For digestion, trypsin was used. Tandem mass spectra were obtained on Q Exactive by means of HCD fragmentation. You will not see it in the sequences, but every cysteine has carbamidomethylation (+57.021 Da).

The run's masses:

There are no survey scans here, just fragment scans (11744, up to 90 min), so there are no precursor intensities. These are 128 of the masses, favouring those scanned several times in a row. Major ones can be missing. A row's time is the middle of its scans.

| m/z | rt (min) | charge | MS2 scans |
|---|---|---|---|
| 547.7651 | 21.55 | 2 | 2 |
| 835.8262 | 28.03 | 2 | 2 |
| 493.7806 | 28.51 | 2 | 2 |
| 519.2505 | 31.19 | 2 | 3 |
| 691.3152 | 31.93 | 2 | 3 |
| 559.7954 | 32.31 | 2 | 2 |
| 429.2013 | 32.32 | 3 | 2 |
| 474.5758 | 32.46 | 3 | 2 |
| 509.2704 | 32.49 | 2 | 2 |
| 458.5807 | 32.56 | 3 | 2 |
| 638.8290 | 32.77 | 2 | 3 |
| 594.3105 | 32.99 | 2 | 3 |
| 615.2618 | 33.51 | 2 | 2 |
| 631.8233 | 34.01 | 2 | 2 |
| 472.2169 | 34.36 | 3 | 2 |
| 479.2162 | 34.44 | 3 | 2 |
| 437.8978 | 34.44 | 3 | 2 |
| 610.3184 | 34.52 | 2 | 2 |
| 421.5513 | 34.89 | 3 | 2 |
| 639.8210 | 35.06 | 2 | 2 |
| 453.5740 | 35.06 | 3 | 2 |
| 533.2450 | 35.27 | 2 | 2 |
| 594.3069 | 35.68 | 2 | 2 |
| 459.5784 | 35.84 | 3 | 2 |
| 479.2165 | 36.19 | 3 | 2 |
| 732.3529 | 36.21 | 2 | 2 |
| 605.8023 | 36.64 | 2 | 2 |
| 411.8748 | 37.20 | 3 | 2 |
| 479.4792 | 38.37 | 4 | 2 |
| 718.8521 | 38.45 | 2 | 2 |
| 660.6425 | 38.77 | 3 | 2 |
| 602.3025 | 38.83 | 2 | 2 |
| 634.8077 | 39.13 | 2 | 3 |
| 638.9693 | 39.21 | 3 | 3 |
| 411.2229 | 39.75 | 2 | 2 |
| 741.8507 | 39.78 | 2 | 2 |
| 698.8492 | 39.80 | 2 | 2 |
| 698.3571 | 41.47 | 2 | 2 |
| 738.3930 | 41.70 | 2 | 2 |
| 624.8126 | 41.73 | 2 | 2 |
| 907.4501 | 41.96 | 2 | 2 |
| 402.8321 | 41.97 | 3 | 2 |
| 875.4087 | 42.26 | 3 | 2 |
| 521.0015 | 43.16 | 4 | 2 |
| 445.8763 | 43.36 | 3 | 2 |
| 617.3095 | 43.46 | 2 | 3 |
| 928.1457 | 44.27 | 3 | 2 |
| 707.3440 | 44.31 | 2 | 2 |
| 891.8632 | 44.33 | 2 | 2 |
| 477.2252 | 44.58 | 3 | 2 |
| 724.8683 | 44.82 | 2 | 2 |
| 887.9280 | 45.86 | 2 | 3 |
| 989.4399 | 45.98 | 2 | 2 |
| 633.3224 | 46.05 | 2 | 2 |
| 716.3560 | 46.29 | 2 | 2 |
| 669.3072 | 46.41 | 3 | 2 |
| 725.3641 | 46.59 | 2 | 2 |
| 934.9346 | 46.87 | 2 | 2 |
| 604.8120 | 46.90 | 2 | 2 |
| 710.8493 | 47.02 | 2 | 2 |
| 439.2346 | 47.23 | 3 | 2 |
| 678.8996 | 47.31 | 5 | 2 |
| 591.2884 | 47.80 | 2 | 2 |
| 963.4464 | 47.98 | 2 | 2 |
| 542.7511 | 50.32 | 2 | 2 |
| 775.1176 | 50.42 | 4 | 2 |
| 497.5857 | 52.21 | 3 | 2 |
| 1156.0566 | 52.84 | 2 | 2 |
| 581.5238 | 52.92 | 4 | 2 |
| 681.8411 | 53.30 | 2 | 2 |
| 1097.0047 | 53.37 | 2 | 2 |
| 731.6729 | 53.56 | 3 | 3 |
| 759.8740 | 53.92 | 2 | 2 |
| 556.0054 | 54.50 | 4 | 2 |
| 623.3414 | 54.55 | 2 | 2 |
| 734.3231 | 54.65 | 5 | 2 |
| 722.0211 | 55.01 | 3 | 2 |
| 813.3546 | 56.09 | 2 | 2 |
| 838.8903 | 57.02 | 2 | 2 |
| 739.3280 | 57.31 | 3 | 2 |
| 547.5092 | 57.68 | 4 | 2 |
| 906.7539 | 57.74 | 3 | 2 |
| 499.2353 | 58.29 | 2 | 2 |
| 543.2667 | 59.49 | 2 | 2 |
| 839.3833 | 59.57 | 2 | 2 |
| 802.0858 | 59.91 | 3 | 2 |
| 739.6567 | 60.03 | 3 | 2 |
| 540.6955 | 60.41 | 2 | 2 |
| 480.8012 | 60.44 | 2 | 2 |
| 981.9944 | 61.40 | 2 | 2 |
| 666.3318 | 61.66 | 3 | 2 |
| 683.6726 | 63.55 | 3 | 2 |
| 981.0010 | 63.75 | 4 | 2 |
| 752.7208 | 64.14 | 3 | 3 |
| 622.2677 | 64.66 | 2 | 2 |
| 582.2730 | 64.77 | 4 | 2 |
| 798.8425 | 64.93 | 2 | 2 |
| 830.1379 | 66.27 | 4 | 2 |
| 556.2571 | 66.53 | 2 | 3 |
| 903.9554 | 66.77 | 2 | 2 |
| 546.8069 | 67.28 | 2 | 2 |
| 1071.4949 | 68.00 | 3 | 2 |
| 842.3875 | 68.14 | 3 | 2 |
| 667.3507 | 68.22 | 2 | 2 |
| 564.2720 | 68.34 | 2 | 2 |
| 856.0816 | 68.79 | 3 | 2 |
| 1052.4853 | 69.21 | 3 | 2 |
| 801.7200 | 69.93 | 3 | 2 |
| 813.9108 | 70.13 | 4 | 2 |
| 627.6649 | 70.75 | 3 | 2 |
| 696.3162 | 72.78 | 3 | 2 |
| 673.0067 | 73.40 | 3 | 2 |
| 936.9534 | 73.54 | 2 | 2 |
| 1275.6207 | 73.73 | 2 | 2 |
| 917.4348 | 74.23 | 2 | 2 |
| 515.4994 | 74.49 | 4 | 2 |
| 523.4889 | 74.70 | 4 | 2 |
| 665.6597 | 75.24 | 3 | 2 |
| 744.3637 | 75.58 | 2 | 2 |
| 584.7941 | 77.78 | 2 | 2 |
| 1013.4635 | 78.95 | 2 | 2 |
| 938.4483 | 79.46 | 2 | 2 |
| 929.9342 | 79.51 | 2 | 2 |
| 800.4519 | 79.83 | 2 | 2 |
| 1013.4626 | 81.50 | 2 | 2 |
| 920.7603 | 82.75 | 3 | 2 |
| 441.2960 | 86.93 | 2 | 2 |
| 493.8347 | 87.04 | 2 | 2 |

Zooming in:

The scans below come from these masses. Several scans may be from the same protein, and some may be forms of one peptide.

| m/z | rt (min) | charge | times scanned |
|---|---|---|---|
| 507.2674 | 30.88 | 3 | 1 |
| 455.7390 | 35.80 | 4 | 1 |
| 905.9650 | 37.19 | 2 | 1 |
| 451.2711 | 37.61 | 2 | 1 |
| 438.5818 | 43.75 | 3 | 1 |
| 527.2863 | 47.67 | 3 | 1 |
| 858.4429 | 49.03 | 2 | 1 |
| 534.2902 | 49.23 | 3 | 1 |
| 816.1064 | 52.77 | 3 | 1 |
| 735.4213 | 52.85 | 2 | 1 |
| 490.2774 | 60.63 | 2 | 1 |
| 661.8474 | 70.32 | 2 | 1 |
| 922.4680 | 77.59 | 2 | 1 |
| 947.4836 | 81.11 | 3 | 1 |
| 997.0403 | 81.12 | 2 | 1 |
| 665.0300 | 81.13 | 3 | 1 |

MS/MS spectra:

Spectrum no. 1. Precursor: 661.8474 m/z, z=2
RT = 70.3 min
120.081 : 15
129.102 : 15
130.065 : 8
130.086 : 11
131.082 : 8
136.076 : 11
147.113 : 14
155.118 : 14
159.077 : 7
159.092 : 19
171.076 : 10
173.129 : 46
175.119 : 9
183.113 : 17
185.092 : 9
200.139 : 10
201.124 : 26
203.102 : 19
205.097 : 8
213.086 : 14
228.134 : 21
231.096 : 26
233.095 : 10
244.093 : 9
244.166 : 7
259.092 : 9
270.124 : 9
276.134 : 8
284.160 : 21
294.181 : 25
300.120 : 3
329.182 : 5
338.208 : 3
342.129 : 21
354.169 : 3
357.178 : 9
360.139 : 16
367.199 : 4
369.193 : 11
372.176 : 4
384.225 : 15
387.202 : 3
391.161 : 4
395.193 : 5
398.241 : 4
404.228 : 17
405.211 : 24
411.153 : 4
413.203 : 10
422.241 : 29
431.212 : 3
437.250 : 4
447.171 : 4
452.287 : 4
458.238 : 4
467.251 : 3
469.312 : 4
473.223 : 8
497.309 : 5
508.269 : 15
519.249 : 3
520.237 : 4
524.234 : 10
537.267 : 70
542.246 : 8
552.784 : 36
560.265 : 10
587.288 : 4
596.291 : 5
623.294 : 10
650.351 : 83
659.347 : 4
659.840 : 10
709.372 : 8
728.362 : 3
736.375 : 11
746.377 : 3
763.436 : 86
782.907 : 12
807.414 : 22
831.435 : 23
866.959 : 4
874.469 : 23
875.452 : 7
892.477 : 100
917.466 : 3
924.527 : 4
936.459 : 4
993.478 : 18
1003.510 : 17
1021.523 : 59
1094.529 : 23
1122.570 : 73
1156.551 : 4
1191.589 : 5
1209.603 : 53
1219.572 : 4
Labelled peaks: 147.113 [y(1)+ +K]; 294.181 [y(2)+ +F]; 422.241 [y(3)+ +Q]; 537.267 [y(4)+ +D]; 650.351 [y(5)+ +L]; 763.436 [y(6)+ +L]; 892.477 [y(7)+ +E]; 1021.523 [y(8)+ +E]; 1122.570 [y(9)+ +T]; 1209.603 [y(10)+ +S]; 201.124 [b(2)+ +LS]; 431.212 [b(4)+ +TE]; 129.102 [y(1)-H2O+]; 130.086 [y(1)-NH3+]; 404.228 [y(3)-H2O+]; 405.211 [y(3)-NH3+]; 520.237 [y(4)-NH3+]; 874.469 [y(7)-H2O+]; 875.452 [y(7)-NH3+]; 1003.510 [y(8)-H2O+]; 552.784 [y(9)-H2O++]; 1191.589 [y(10)-H2O+]; 183.113 [b(2)-H2O+]; 284.160 [b(3)-H2O+]; 413.203 [b(4)-H2O+]; 542.246 [b(5)-H2O+]; 173.129 [a(2)+]; 203.102 [internal TE-CO]; 213.086 [internal TE-H2O]; 231.096 [internal TE]; 244.093 [internal DQ]; 259.092 [internal EE]; 276.134 [internal QF]; 342.129 [internal TEE-H2O]; 354.169 [internal EEL-H2O]; 357.178 [internal LDQ]; 360.139 [internal TEE]; 372.176 [internal EEL]; 391.161 [internal DQF]; 447.171 [internal STEE]; 473.223 [internal TEEL]; 120.081 [immonium F]
Ranking:
1. LSTEELLDQFK | 0.99

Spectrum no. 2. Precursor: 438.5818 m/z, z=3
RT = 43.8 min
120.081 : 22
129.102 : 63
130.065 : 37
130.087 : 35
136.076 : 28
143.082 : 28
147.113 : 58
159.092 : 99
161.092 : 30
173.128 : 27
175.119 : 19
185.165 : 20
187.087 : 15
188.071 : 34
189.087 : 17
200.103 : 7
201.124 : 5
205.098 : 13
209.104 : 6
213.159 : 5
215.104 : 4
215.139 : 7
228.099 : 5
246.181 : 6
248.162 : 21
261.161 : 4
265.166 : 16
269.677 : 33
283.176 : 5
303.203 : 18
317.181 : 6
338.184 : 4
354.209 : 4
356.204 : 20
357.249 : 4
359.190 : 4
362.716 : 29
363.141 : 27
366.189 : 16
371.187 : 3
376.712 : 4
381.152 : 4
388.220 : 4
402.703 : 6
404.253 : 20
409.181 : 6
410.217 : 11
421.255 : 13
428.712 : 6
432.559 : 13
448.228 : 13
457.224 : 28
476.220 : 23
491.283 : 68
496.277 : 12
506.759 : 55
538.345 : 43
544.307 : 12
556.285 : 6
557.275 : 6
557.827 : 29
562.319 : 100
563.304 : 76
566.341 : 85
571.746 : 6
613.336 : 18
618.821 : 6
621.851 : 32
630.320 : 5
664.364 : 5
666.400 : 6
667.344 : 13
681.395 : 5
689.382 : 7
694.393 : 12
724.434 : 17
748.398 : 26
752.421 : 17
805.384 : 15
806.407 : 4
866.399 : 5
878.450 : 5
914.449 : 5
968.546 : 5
Labelled peaks: 147.113 [y(1)+ +K]; 246.181 [y(2)+ +V]; 303.203 [y(3)+ +G]; 404.253 [y(4)+ +T]; 491.283 [y(5)+ +S]; 562.319 [y(6)+ +A]; 748.398 [y(7)+ +W]; 557.827 [y(10)++ +RPL]; 621.851 [y(11)++ +Q]; 200.103 [b(2)+ +AQ]; 356.204 [b(3)+ +R]; 566.341 [b(5)+ +PL]; 752.421 [b(6)+ +W]; 376.712 [b(6)++]; 129.102 [y(1)-H2O+]; 130.087 [y(1)-NH3+]; 544.307 [y(6)-H2O+]; 366.189 [y(7)-NH3++]; 613.336 [y(11)-NH3++]; 538.345 [a(5)+]; 161.092 [internal ST-CO]; 189.087 [internal ST]; 159.092 [immonium W]
Ranking:
1. AQRPLWASTGVK | 0.99

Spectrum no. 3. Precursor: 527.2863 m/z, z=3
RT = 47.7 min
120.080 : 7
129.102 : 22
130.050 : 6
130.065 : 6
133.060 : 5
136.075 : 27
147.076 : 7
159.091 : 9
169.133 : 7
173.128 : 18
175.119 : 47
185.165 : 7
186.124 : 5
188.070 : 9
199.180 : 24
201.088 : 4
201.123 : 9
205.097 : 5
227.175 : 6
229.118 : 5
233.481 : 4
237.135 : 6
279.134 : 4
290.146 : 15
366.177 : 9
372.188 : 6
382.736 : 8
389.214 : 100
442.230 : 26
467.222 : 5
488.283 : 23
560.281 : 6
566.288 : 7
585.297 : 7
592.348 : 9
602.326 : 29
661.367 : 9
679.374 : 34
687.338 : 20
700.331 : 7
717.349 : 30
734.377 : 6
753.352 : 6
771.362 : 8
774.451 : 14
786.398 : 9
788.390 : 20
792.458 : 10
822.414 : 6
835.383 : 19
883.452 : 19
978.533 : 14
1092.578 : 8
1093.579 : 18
Labelled peaks: 175.119 [y(1)+ +R]; 290.146 [y(2)+ +D]; 389.214 [y(3)+ +V]; 488.283 [y(4)+ +V]; 602.326 [y(5)+ +N]; 717.349 [y(6)+ +D]; 788.390 [y(7)+ +A]; 227.175 [b(2)+ +LI]; 592.348 [b(5)+ +VHE]; 679.374 [b(6)+ +S]; 792.458 [b(7)+ +I]; 978.533 [b(9)+ +AD]; 1092.578 [b(10)+ +N]; 372.188 [y(3)-NH3+]; 585.297 [y(5)-NH3+]; 700.331 [y(6)-NH3+]; 771.362 [y(7)-NH3+]; 883.452 [y(8)-H2O+]; 442.230 [y(8)-H2O++]; 661.367 [b(6)-H2O+]; 774.451 [b(7)-H2O+]; 199.180 [a(2)+]; 173.128 [internal SI-CO]; 201.123 [internal SI]; 237.135 [internal VH]; 366.177 [internal VHE]; 467.222 [internal HESI]
Ranking:
1. LIVHESIADNVVDR | 0.99

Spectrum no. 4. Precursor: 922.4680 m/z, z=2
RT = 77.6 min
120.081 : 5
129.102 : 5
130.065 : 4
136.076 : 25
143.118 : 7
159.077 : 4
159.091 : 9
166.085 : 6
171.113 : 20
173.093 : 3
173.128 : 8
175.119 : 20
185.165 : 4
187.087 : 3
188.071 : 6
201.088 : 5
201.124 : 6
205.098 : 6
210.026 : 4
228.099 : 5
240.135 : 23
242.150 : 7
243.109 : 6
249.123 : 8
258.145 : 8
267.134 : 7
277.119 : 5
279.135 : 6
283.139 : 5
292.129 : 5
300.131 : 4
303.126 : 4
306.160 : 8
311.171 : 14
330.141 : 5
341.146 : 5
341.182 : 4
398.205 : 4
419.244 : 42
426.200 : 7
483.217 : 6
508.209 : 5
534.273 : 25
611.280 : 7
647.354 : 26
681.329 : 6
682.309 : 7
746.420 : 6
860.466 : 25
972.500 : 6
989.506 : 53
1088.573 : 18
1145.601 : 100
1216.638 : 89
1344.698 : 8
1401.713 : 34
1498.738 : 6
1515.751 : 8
Labelled peaks: 175.119 [y(1)+ +R]; 306.160 [y(2)+ +M]; 419.244 [y(3)+ +L]; 534.273 [y(4)+ +D]; 647.354 [y(5)+ +L]; 746.420 [y(6)+ +V]; 860.466 [y(7)+ +N]; 989.506 [y(8)+ +E]; 1088.573 [y(9)+ +V]; 1145.601 [y(10)+ +G]; 1216.638 [y(11)+ +A]; 1344.698 [y(12)+ +Q]; 1401.713 [y(13)+ +G]; 1515.751 [y(14)+ +N]; 171.113 [b(2)+ +GL]; 258.145 [b(3)+ +S]; 1498.738 [y(14)-NH3+]; 240.135 [b(3)-H2O+]; 311.171 [b(4)-H2O+]; 426.200 [b(5)-NH3+]; 483.217 [b(6)-NH3+]; 611.280 [b(7)-NH3+]; 681.329 [b(8)-H2O+]; 682.309 [b(8)-NH3+]; 143.118 [a(2)+]; 159.077 [internal SA]; 173.128 [internal LS-CO]; 201.124 [internal LS]; 243.109 [internal ANG]; 300.131 [internal NGQ]; 330.141 [internal SANG]
Ranking:
1. GLSANGQAGVENVLDLMR | 0.99

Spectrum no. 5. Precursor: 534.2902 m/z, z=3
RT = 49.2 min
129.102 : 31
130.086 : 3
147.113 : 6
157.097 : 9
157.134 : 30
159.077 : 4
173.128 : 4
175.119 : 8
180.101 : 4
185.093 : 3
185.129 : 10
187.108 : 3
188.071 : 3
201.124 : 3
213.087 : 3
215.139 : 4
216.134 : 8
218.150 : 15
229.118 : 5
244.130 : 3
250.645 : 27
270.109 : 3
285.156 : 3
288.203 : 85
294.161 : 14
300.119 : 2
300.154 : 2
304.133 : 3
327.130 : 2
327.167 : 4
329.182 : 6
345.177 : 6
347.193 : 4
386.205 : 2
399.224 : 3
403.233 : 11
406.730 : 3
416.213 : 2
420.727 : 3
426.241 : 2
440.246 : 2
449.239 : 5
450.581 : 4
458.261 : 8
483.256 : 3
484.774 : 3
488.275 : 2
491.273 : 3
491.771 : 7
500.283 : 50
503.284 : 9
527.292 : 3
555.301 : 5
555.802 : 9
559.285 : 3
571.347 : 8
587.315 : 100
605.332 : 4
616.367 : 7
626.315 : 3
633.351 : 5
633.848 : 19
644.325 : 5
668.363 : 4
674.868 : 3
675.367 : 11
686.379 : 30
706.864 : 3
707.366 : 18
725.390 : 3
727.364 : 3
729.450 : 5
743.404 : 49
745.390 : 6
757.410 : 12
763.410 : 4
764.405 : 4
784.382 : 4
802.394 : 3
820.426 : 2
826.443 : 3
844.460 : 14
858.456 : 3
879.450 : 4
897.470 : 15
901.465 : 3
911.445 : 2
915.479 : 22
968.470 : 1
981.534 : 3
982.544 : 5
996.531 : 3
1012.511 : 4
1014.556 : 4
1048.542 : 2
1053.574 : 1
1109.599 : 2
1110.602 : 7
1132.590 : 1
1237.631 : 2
Labelled peaks: 175.119 [y(1)+ +R]; 288.203 [y(2)+ +L]; 403.233 [y(3)+ +D]; 500.283 [y(4)+ +P]; 250.645 [y(4)++]; 587.315 [y(5)+ +S]; 294.161 [y(5)++]; 743.404 [y(7)+ +GV]; 844.460 [y(8)+ +T]; 216.134 [b(2)+ +SK]; 345.177 [b(3)+ +E]; 458.261 [b(4)+ +I]; 571.347 [b(5)+ +L]; 686.379 [b(6)+ +D]; 757.410 [b(7)+ +A]; 858.456 [b(8)+ +T]; 915.479 [b(9)+ +G]; 1014.556 [b(10)+ +V]; 386.205 [y(3)-NH3+]; 483.256 [y(4)-NH3+]; 285.156 [y(5)-H2O++]; 725.390 [y(7)-H2O+]; 826.443 [y(8)-H2O+]; 1012.511 [y(10)-H2O+]; 327.167 [b(3)-H2O+]; 440.246 [b(4)-H2O+]; 668.363 [b(6)-H2O+]; 420.727 [b(8)-H2O++]; 897.470 [b(9)-H2O+]; 449.239 [b(9)-H2O++]; 996.531 [b(10)-H2O+]; 129.102 [internal GV-CO]; 157.097 [internal GV]; 159.077 [internal TG]; 185.093 [internal SP]; 187.108 [internal VS]; 201.124 [internal LD-CO]; 213.087 [internal PD]; 229.118 [internal LD]; 244.130 [internal GVS]; 300.119 [internal SPD]; 300.154 [internal LDA]; 329.182 [internal ATGV]
Ranking:
1. SKEILDATGVSPDLR | 0.99
Further peaks fit a co-eluting peptide: ALM[Oxidation]GVGAHDIIGVEAK, charge 3, m/z 532.95; its peaks: 147.113 [y(1)+]; 185.129 [b(2)+]; 218.150 [y(2)+]; 347.193 [y(3)+]; 503.284 [y(5)+]; 616.367 [y(6)+]; 729.450 [y(7)+]; 981.534 [y(9)+]; 1109.599 [y(11)+]

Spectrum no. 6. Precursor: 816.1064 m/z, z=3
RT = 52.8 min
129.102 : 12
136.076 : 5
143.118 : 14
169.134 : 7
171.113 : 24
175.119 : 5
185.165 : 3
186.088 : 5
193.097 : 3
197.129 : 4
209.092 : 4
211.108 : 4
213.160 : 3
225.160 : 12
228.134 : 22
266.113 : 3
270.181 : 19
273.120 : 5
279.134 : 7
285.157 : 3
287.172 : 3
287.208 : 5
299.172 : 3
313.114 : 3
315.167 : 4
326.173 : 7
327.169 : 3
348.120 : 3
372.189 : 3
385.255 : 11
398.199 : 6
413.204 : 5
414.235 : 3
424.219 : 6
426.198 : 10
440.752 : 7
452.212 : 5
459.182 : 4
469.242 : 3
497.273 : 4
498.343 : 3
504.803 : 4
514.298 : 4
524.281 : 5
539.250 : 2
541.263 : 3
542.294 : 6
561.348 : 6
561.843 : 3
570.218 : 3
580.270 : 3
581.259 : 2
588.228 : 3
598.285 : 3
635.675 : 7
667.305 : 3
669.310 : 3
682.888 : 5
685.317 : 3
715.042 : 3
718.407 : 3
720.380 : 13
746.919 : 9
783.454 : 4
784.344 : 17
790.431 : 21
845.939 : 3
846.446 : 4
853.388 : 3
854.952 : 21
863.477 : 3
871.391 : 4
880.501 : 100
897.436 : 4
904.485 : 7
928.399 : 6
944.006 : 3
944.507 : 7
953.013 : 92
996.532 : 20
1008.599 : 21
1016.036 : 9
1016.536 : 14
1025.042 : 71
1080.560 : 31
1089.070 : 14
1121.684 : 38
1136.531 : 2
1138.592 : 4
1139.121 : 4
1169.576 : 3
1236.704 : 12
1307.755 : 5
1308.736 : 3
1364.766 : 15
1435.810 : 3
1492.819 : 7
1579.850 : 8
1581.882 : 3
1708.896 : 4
Labelled peaks: 175.119 [y(1)+ +R]; 385.255 [y(3)+ +PL]; 498.343 [y(4)+ +L]; 783.454 [y(7)+ +GNN]; 880.501 [y(8)+ +P]; 440.752 [y(8)++]; 1008.599 [y(9)+ +K]; 504.803 [y(9)++]; 1121.684 [y(10)+ +I]; 561.348 [y(10)++]; 1236.704 [y(11)+ +D]; 1307.755 [y(12)+ +A]; 1364.766 [y(13)+ +G]; 682.888 [y(13)++]; 1435.810 [y(14)+ +A]; 718.407 [y(14)++]; 1492.819 [y(15)+ +G]; 746.919 [y(15)++]; 1579.850 [y(16)+ +S]; 790.431 [y(16)++]; 1708.896 [y(17)+ +E]; 854.952 [y(17)++]; 904.485 [y(18)++ +V]; 953.013 [y(19)++ +P]; 996.532 [y(20)++ +S]; 1025.042 [y(21)++ +G]; 1089.070 [y(22)++ +Q]; 1138.592 [y(23)++ +V]; 171.113 [b(2)+ +GL]; 270.181 [b(3)+ +V]; 542.294 [b(6)+ +QGS]; 863.477 [y(8)-NH3+]; 845.939 [y(17)-H2O++]; 846.446 [y(17)-NH3++]; 944.006 [y(19)-H2O++]; 944.507 [y(19)-NH3++]; 1016.036 [y(21)-H2O++]; 1016.536 [y(21)-NH3++]; 1080.560 [y(22)-NH3++]; 524.281 [b(6)-H2O+]; 143.118 [a(2)+]; 514.298 [a(6)+]; 169.134 [internal PV-CO]; 185.165 [internal LV-CO]; 186.088 [internal QG]; 197.129 [internal PV]; 213.160 [internal LV]; 228.134 [internal VQ]; 273.120 [internal QGS]; 285.157 [internal VQG]; 326.173 [internal PVE]; 372.189 [internal VQGS]; 413.204 [internal SPVE]; 541.263 [internal PVESGA]
Ranking:
1. GLVQGSPVESGAGADIKPGNNLPLR | 0.99

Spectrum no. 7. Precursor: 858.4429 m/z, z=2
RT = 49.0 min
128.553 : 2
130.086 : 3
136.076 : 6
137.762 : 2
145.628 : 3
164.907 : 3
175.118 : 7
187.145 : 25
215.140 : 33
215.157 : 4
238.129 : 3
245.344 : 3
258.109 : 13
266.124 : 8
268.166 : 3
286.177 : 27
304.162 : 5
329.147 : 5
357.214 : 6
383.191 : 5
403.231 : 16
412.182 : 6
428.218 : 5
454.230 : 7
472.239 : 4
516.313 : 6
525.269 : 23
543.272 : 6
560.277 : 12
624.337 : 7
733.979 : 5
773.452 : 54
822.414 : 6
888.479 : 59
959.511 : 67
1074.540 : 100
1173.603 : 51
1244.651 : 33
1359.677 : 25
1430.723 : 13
Labelled peaks: 175.118 [y(1)+ +R]; 304.162 [y(2)+ +E]; 403.231 [y(3)+ +V]; 516.313 [y(4)+ +I]; 773.452 [y(7)+ +GTV]; 888.479 [y(8)+ +N[Deamidated]]; 959.511 [y(9)+ +A]; 1074.540 [y(10)+ +D]; 1173.603 [y(11)+ +V]; 1244.651 [y(12)+ +A]; 1359.677 [y(13)+ +D]; 1430.723 [y(14)+ +A]; 215.140 [b(2)+ +TL]; 286.177 [b(3)+ +A]; 357.214 [b(4)+ +A]; 472.239 [b(5)+ +D]; 543.272 [b(6)+ +A]; 268.166 [b(3)-H2O+]; 454.230 [b(5)-H2O+]; 525.269 [b(6)-H2O+]; 624.337 [b(7)-H2O+]; 187.145 [a(2)+]; 258.109 [internal AAD]; 329.147 [internal AADA]
Ranking:
1. TLAADAVDAN[Deamidated]GTVIVER | 0.99

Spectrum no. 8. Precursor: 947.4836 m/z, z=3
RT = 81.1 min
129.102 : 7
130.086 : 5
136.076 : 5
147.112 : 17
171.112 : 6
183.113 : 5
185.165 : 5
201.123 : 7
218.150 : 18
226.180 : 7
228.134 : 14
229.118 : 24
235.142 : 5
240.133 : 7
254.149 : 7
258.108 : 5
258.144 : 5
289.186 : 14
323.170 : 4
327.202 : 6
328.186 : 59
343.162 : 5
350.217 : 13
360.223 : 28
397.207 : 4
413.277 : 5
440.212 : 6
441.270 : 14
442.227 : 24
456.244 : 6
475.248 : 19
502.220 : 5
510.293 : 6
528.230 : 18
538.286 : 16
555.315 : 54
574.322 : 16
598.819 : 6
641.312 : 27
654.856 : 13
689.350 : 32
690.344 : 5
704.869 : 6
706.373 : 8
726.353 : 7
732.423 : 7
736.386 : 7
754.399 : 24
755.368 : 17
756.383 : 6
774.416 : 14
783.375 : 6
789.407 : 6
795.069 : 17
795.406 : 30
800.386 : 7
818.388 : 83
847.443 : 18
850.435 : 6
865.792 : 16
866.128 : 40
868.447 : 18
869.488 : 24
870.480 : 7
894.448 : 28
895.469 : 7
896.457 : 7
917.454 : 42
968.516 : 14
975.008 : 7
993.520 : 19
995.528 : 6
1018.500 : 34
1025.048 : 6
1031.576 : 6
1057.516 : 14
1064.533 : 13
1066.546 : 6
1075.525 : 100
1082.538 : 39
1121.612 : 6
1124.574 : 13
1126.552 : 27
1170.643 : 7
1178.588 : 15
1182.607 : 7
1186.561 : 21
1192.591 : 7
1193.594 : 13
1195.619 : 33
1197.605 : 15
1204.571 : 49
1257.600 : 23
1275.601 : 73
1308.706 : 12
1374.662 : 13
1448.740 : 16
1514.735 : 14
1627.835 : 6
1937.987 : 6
Labelled peaks: 147.112 [y(1)+ +K]; 218.150 [y(2)+ +A]; 289.186 [y(3)+ +A]; 360.223 [y(4)+ +A]; 475.248 [y(5)+ +D]; 574.322 [y(6)+ +V]; 689.350 [y(7)+ +D]; 818.388 [y(8)+ +E]; 917.454 [y(9)+ +V]; 1018.500 [y(10)+ +T]; 1075.525 [y(11)+ +G]; 1204.571 [y(12)+ +E]; 1275.601 [y(13)+ +A]; 1374.662 [y(14)+ +V]; 229.118 [b(2)+ +ID]; 328.186 [b(3)+ +V]; 441.270 [b(4)+ +L]; 555.315 [b(5)+ +N]; 1082.538 [b(10)+]; 1195.619 [b(11)+ +L]; 1308.706 [b(12)+ +I]; 129.102 [y(1)-H2O+]; 130.086 [y(1)-NH3+]; 800.386 [y(8)-H2O+]; 1057.516 [y(11)-H2O+]; 1186.561 [y(12)-H2O+]; 1257.600 [y(13)-H2O+]; 1514.735 [y(16)-H2O+]; 1627.835 [y(17)-H2O+]; 538.286 [b(5)-NH3+]; 706.373 [b(7)-NH3+]; 1064.533 [b(10)-H2O+]; 1178.588 [b(11)-NH3+]; 201.123 [a(2)+]; 413.277 [a(4)+]; 171.112 [internal IG]; 228.134 [internal LN]; 240.133 [internal GTV-H2O]; 258.108 [internal AEG]; 258.144 [internal GTV]; 327.202 [internal VLN]; 442.227 [internal DVLN]; 528.230 [internal PATEE]; 641.312 [internal PATEEL]
Ranking:
1. IDVLNPATEELIGTVAEGTVEDVDAAAK | 0.99

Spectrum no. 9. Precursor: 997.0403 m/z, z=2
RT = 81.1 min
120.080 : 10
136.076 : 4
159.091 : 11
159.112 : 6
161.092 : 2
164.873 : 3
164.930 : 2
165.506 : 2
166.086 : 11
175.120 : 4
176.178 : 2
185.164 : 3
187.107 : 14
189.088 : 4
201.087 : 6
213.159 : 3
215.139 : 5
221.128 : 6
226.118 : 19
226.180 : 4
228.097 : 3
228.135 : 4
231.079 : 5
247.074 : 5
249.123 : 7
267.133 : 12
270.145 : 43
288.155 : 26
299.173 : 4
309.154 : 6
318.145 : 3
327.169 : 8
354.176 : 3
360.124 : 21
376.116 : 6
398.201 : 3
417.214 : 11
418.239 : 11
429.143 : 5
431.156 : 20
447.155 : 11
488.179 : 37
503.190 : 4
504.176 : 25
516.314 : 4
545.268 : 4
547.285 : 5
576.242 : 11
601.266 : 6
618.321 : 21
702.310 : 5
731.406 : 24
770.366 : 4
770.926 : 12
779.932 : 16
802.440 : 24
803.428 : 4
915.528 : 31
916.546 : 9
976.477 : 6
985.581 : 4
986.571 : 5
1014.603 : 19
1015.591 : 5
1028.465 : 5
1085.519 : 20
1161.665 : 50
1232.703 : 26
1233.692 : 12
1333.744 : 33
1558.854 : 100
Labelled peaks: 175.120 [y(1)+ +R]; 418.239 [y(4)+ +GSV]; 547.285 [y(5)+ +E]; 618.321 [y(6)+ +A]; 731.406 [y(7)+ +L]; 802.440 [y(8)+ +A]; 915.528 [y(9)+ +L]; 1014.603 [y(10)+ +V]; 1161.665 [y(11)+ +F]; 1232.703 [y(12)+ +A]; 1333.744 [y(13)+ +T]; 1558.854 [y(15)+ +PQ]; 779.932 [y(15)++]; 187.107 [b(2)+ +SV]; 288.155 [b(3)+ +T]; 770.926 [y(15)-H2O++]; 270.145 [b(3)-H2O+]; 417.214 [b(4)-H2O+]; 159.112 [a(2)+]; 185.164 [internal VL-CO]; 201.087 [internal AE]; 213.159 [internal VL]; 221.128 [internal TF-CO]; 226.118 [internal PQ]; 249.123 [internal TF]; 309.154 [internal PQT-H2O]; 327.169 [internal PQT]; 398.201 [internal PQTA]; 545.268 [internal PQTAF]; 120.080 [immonium F]
Ranking:
1. SVTFPQTAFVLALAEGSVR | 0.99

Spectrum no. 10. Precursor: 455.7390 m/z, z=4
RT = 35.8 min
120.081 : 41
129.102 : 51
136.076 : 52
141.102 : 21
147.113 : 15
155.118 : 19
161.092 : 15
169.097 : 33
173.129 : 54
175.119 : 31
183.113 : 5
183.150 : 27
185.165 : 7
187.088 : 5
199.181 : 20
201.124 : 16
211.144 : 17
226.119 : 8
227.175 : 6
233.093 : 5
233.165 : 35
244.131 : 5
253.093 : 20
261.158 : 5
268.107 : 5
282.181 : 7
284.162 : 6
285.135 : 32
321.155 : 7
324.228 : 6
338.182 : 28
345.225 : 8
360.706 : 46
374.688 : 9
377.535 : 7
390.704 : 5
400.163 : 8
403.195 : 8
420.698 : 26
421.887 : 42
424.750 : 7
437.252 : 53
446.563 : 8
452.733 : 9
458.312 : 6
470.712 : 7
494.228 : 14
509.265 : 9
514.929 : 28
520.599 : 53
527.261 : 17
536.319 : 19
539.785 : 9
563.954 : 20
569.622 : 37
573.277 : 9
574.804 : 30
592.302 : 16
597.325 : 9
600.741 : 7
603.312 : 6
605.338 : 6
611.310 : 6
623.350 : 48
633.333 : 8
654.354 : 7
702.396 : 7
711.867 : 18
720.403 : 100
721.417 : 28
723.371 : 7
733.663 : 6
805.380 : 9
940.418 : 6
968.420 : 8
Labelled peaks: 175.119 [y(1)+ +R]; 338.182 [y(2)+ +Y]; 437.252 [y(3)+ +V]; 536.319 [y(4)+ +V]; 623.350 [y(5)+ +S]; 720.403 [y(6)+ +P]; 360.706 [y(6)++]; 424.750 [y(7)++ +K]; 654.354 [y(11)++]; 711.867 [y(12)++ +D]; 520.599 [y(13)+++ +H]; 569.622 [y(14)+++ +F]; 261.158 [b(2)+ +LF]; 321.155 [y(2)-NH3+]; 605.338 [y(5)-H2O+]; 702.396 [y(6)-H2O+]; 420.698 [b(7)-NH3++]; 233.165 [a(2)+]; 244.131 [internal DK]; 253.093 [internal HD]; 284.162 [internal PSV]; 285.135 [internal FH]; 400.163 [internal FHD]; 120.081 [immonium F]; 136.076 [immonium Y]
Ranking:
1. LFHDKESDKPSVVYR | 0.99

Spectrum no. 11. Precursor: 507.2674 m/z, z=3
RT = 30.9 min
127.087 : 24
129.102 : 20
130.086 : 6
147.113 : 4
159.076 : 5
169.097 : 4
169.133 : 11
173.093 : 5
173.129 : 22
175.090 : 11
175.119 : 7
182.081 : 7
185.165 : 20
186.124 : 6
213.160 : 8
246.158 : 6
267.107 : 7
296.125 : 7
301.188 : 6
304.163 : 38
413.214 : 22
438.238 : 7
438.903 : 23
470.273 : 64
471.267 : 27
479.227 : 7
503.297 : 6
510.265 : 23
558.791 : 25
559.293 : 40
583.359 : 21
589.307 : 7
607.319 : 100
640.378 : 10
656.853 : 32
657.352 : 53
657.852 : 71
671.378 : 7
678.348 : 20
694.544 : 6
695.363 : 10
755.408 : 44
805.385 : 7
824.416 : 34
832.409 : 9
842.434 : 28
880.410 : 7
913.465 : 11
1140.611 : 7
Labelled peaks: 147.113 [y(1)+ +K]; 413.214 [y(3)+ +HE]; 510.265 [y(4)+ +P]; 607.319 [y(5)+ +P]; 304.163 [y(5)++]; 678.348 [y(6)+ +A]; 880.410 [y(8)+ +DS]; 470.273 [b(4)+]; 583.359 [b(5)+ +L]; 640.378 [b(6)+ +G]; 755.408 [b(7)+ +D]; 842.434 [b(8)+ +S]; 913.465 [b(9)+ +A]; 129.102 [y(1)-H2O+]; 130.086 [y(1)-NH3+]; 589.307 [y(5)-H2O+]; 127.087 [b(2)-NH3++]; 824.416 [b(8)-H2O+]; 159.076 [internal SA]; 169.097 [internal AP]; 267.107 [internal HE]
Ranking:
1. RLAELGDSAPPHEK | 0.99

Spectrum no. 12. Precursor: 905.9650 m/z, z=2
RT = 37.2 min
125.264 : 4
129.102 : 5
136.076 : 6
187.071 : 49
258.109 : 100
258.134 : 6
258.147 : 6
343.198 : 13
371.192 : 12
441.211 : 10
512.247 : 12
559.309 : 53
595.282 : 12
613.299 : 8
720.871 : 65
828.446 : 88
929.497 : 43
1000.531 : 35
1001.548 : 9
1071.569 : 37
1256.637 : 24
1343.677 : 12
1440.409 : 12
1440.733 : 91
Labelled peaks: 559.309 [y(5)+]; 828.446 [y(8)+ +PAT]; 929.497 [y(9)+ +T]; 1000.531 [y(10)+ +A]; 1071.569 [y(11)+ +A]; 1256.637 [y(14)+ +GGA]; 1343.677 [y(15)+ +S]; 1440.733 [y(16)+ +P]; 720.871 [y(16)++]; 187.071 [b(2)+ +GE]; 258.109 [b(3)+ +A]; 371.192 [b(4)+ +L]; 129.102 [y(1)-H2O+]; 258.147 [y(2)-H2O+]; 343.198 [a(4)+]; 441.211 [internal PSGGAA]
Ranking:
1. GEALPSGGAAATPATPSVEK | 0.99

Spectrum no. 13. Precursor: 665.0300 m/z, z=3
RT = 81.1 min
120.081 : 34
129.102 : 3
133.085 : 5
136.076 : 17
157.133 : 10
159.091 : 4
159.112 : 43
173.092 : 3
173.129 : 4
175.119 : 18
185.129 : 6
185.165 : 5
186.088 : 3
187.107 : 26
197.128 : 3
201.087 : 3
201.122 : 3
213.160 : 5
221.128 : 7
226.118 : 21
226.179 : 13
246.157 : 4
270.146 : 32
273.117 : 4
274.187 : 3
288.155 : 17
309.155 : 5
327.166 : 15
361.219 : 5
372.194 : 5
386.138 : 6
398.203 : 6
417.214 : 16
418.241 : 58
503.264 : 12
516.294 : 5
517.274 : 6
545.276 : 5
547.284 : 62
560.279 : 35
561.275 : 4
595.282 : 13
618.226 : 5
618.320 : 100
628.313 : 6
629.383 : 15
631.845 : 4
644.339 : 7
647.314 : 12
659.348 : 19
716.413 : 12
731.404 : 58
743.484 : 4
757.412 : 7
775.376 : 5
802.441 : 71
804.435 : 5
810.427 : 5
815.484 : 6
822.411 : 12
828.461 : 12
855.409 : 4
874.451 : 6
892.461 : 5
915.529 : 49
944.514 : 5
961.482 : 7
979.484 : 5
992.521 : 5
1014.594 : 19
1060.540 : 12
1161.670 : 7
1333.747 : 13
Same neutral mass as scan 9, in a different charge state and at about the same time. The peaks in common include scan 9's y(5)+, y(6)+, y(7)+, y(8)+, y(9)+, y(10)+, y(11)+ and y(13)+.
Labelled peaks: 175.119 [y(1)+ +R]; 274.187 [y(2)+ +V]; 361.219 [y(3)+ +S]; 418.241 [y(4)+ +G]; 547.284 [y(5)+ +E]; 618.320 [y(6)+ +A]; 731.404 [y(7)+ +L]; 802.441 [y(8)+ +A]; 915.529 [y(9)+ +L]; 1014.594 [y(10)+ +V]; 1161.670 [y(11)+ +F]; 1333.747 [y(13)+ +TA]; 187.107 [b(2)+ +SV]; 288.155 [b(3)+ +T]; 979.484 [b(9)+]; 944.514 [y(18)-H2O++]; 270.146 [b(3)-H2O+]; 417.214 [b(4)-H2O+]; 961.482 [b(9)-H2O+]; 1060.540 [b(10)-H2O+]; 159.112 [a(2)+]; 659.348 [parent-NH3+++]; 157.133 [internal LA-CO]; 173.092 [internal TA]; 173.129 [internal VT-CO]; 185.129 [internal LA]; 185.165 [internal VL-CO]; 201.087 [internal AE]; 201.122 [internal VT]; 213.160 [internal VL]; 226.118 [internal PQ]; 309.155 [internal PQT-H2O]; 327.166 [internal PQT]; 398.203 [internal PQTA]; 644.339 [internal PQTAFV]; 120.081 [immonium F]
Ranking:
1. SVTFPQTAFVLALAEGSVR | 0.99

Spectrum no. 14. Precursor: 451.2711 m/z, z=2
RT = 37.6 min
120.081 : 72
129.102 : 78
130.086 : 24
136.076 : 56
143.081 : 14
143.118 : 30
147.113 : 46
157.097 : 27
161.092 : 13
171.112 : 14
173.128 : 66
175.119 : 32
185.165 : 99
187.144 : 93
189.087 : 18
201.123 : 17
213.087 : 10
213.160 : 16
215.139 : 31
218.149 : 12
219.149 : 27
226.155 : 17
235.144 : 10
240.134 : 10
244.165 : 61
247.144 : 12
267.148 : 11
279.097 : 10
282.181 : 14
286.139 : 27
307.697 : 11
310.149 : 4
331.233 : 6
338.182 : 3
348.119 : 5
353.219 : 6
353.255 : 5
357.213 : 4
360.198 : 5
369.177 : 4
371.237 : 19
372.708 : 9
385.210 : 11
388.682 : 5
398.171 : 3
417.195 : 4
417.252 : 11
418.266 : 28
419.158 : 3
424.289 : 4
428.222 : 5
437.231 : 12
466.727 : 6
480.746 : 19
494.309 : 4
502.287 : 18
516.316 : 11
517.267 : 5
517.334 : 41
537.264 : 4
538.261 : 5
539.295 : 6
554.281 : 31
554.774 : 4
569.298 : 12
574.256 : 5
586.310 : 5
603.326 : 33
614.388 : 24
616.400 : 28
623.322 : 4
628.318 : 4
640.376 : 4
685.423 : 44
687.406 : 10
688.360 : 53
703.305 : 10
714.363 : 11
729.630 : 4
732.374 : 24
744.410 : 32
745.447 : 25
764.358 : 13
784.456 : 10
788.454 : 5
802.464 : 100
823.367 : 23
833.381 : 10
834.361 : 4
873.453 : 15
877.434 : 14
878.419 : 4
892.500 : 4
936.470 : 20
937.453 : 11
Labelled peaks: 147.113 [y(1)+ +K]; 218.149 [y(2)+ +A]; 331.233 [y(3)+ +L]; 418.266 [y(4)+ +S]; 517.334 [y(5)+ +V]; 616.400 [y(6)+ +V]; 745.447 [y(7)+ +E]; 802.464 [y(8)+ +G]; 157.097 [b(2)+ +VG]; 286.139 [b(3)+ +E]; 385.210 [b(4)+ +V]; 130.086 [y(1)-NH3+]; 201.123 [y(2)-NH3+]; 784.456 [y(8)-H2O+]; 129.102 [a(2)+]; 357.213 [a(4)+]
Ranking:
1. VGEVVSLAK | 0.99

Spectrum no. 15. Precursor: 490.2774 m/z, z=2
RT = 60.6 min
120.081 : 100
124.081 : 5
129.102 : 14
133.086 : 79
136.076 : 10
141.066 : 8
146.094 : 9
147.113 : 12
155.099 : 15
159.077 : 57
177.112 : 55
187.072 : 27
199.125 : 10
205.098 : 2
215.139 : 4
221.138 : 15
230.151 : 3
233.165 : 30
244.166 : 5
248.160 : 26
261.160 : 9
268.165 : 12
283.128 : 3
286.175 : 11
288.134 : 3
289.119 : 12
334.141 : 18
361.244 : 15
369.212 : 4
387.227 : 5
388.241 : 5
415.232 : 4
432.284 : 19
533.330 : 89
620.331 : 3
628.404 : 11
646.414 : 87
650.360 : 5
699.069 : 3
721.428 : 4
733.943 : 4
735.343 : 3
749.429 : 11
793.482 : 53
Labelled peaks: 147.113 [y(1)+ +K]; 248.160 [y(2)+ +T]; 361.244 [y(3)+ +L]; 432.284 [y(4)+ +A]; 533.330 [y(5)+ +T]; 646.414 [y(6)+ +L]; 793.482 [y(7)+ +F]; 187.072 [b(2)+ +DA]; 334.141 [b(3)+ +F]; 129.102 [y(1)-H2O+]; 230.151 [y(2)-H2O+]; 628.404 [y(6)-H2O+]; 388.241 [y(7)-H2O++]; 159.077 [a(2)+]; 215.139 [internal LT]; 233.165 [internal FL-CO]; 261.160 [internal FL]; 268.165 [internal LTA-H2O]; 286.175 [internal LTA]; 387.227 [internal TALT]; 120.081 [immonium F]
Ranking:
1. DAFLTALTK | 0.99

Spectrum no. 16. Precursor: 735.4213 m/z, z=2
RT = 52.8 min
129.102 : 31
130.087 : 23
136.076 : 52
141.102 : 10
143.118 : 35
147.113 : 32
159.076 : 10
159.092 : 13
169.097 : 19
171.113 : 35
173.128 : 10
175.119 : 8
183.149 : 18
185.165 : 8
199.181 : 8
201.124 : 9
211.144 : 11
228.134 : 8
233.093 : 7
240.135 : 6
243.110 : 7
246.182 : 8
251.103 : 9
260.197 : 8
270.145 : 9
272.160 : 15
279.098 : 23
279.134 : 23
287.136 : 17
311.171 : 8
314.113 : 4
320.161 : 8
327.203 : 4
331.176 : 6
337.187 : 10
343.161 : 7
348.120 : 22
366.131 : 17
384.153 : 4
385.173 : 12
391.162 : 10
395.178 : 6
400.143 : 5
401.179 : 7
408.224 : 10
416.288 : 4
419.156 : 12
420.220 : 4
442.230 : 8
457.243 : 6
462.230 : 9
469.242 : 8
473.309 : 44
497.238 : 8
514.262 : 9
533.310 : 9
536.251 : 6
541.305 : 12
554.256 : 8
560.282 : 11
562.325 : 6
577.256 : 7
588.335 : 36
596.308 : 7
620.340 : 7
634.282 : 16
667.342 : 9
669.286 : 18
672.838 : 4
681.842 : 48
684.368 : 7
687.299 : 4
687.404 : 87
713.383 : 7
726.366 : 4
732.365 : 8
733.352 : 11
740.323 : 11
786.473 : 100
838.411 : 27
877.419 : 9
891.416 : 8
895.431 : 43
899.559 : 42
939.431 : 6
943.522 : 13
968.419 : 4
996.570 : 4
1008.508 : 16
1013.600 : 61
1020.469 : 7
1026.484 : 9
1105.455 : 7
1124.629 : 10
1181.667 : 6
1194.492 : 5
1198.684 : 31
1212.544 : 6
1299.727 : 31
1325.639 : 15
Labelled peaks: 147.113 [y(1)+ +K]; 246.182 [y(2)+ +V]; 416.288 [y(4)+ +GL]; 473.309 [y(5)+ +G]; 588.335 [y(6)+ +D]; 687.404 [y(7)+ +V]; 786.473 [y(8)+ +V]; 899.559 [y(9)+ +L]; 1013.600 [y(10)+ +N]; 1198.684 [y(12)+ +GQ]; 1299.727 [y(13)+ +T]; 171.113 [b(2)+ +AV]; 272.160 [b(3)+ +T]; 457.243 [b(5)+ +GQ]; 684.368 [b(7)+ +NL]; 129.102 [y(1)-H2O+]; 130.087 [y(1)-NH3+]; 996.570 [y(10)-NH3+]; 1124.629 [y(11)-NH3+]; 562.325 [y(11)-H2O++]; 311.171 [b(4)-H2O+]; 554.256 [b(6)-NH3+]; 667.342 [b(7)-NH3+]; 143.118 [a(2)+]; 159.076 [internal TG]; 173.128 [internal VT-CO]; 201.124 [internal VT]; 228.134 [internal NL]; 243.110 [internal QN]; 287.136 [internal TGQ]; 327.203 [internal NLV]; 343.161 [internal DGGL]; 401.179 [internal TGQN]
Ranking:
1. AVTGQNLVVDGGLVK | 0.99

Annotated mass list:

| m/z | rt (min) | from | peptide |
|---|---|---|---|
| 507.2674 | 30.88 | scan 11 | RLAELGDSAPPHEK |
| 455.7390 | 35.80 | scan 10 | LFHDKESDKPSVVYR |
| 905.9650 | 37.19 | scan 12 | GEALPSGGAAATPATPSVEK |
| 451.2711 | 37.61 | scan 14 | VGEVVSLAK |
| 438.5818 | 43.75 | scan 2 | AQRPLWASTGVK |
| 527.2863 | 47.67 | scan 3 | LIVHESIADNVVDR |
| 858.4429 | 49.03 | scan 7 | TLAADAVDAN[Deamidated]GTVIVER |
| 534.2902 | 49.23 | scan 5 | SKEILDATGVSPDLR |
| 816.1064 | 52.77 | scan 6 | GLVQGSPVESGAGADIKPGNNLPLR |
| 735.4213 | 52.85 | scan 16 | AVTGQNLVVDGGLVK |
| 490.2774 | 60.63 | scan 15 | DAFLTALTK |
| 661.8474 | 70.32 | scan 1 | LSTEELLDQFK |
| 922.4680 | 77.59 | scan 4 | GLSANGQAGVENVLDLMR |
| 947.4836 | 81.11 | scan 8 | IDVLNPATEELIGTVAEGTVEDVDAAAK |
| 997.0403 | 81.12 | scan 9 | SVTFPQTAFVLALAEGSVR |
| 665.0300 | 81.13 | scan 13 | SVTFPQTAFVLALAEGSVR |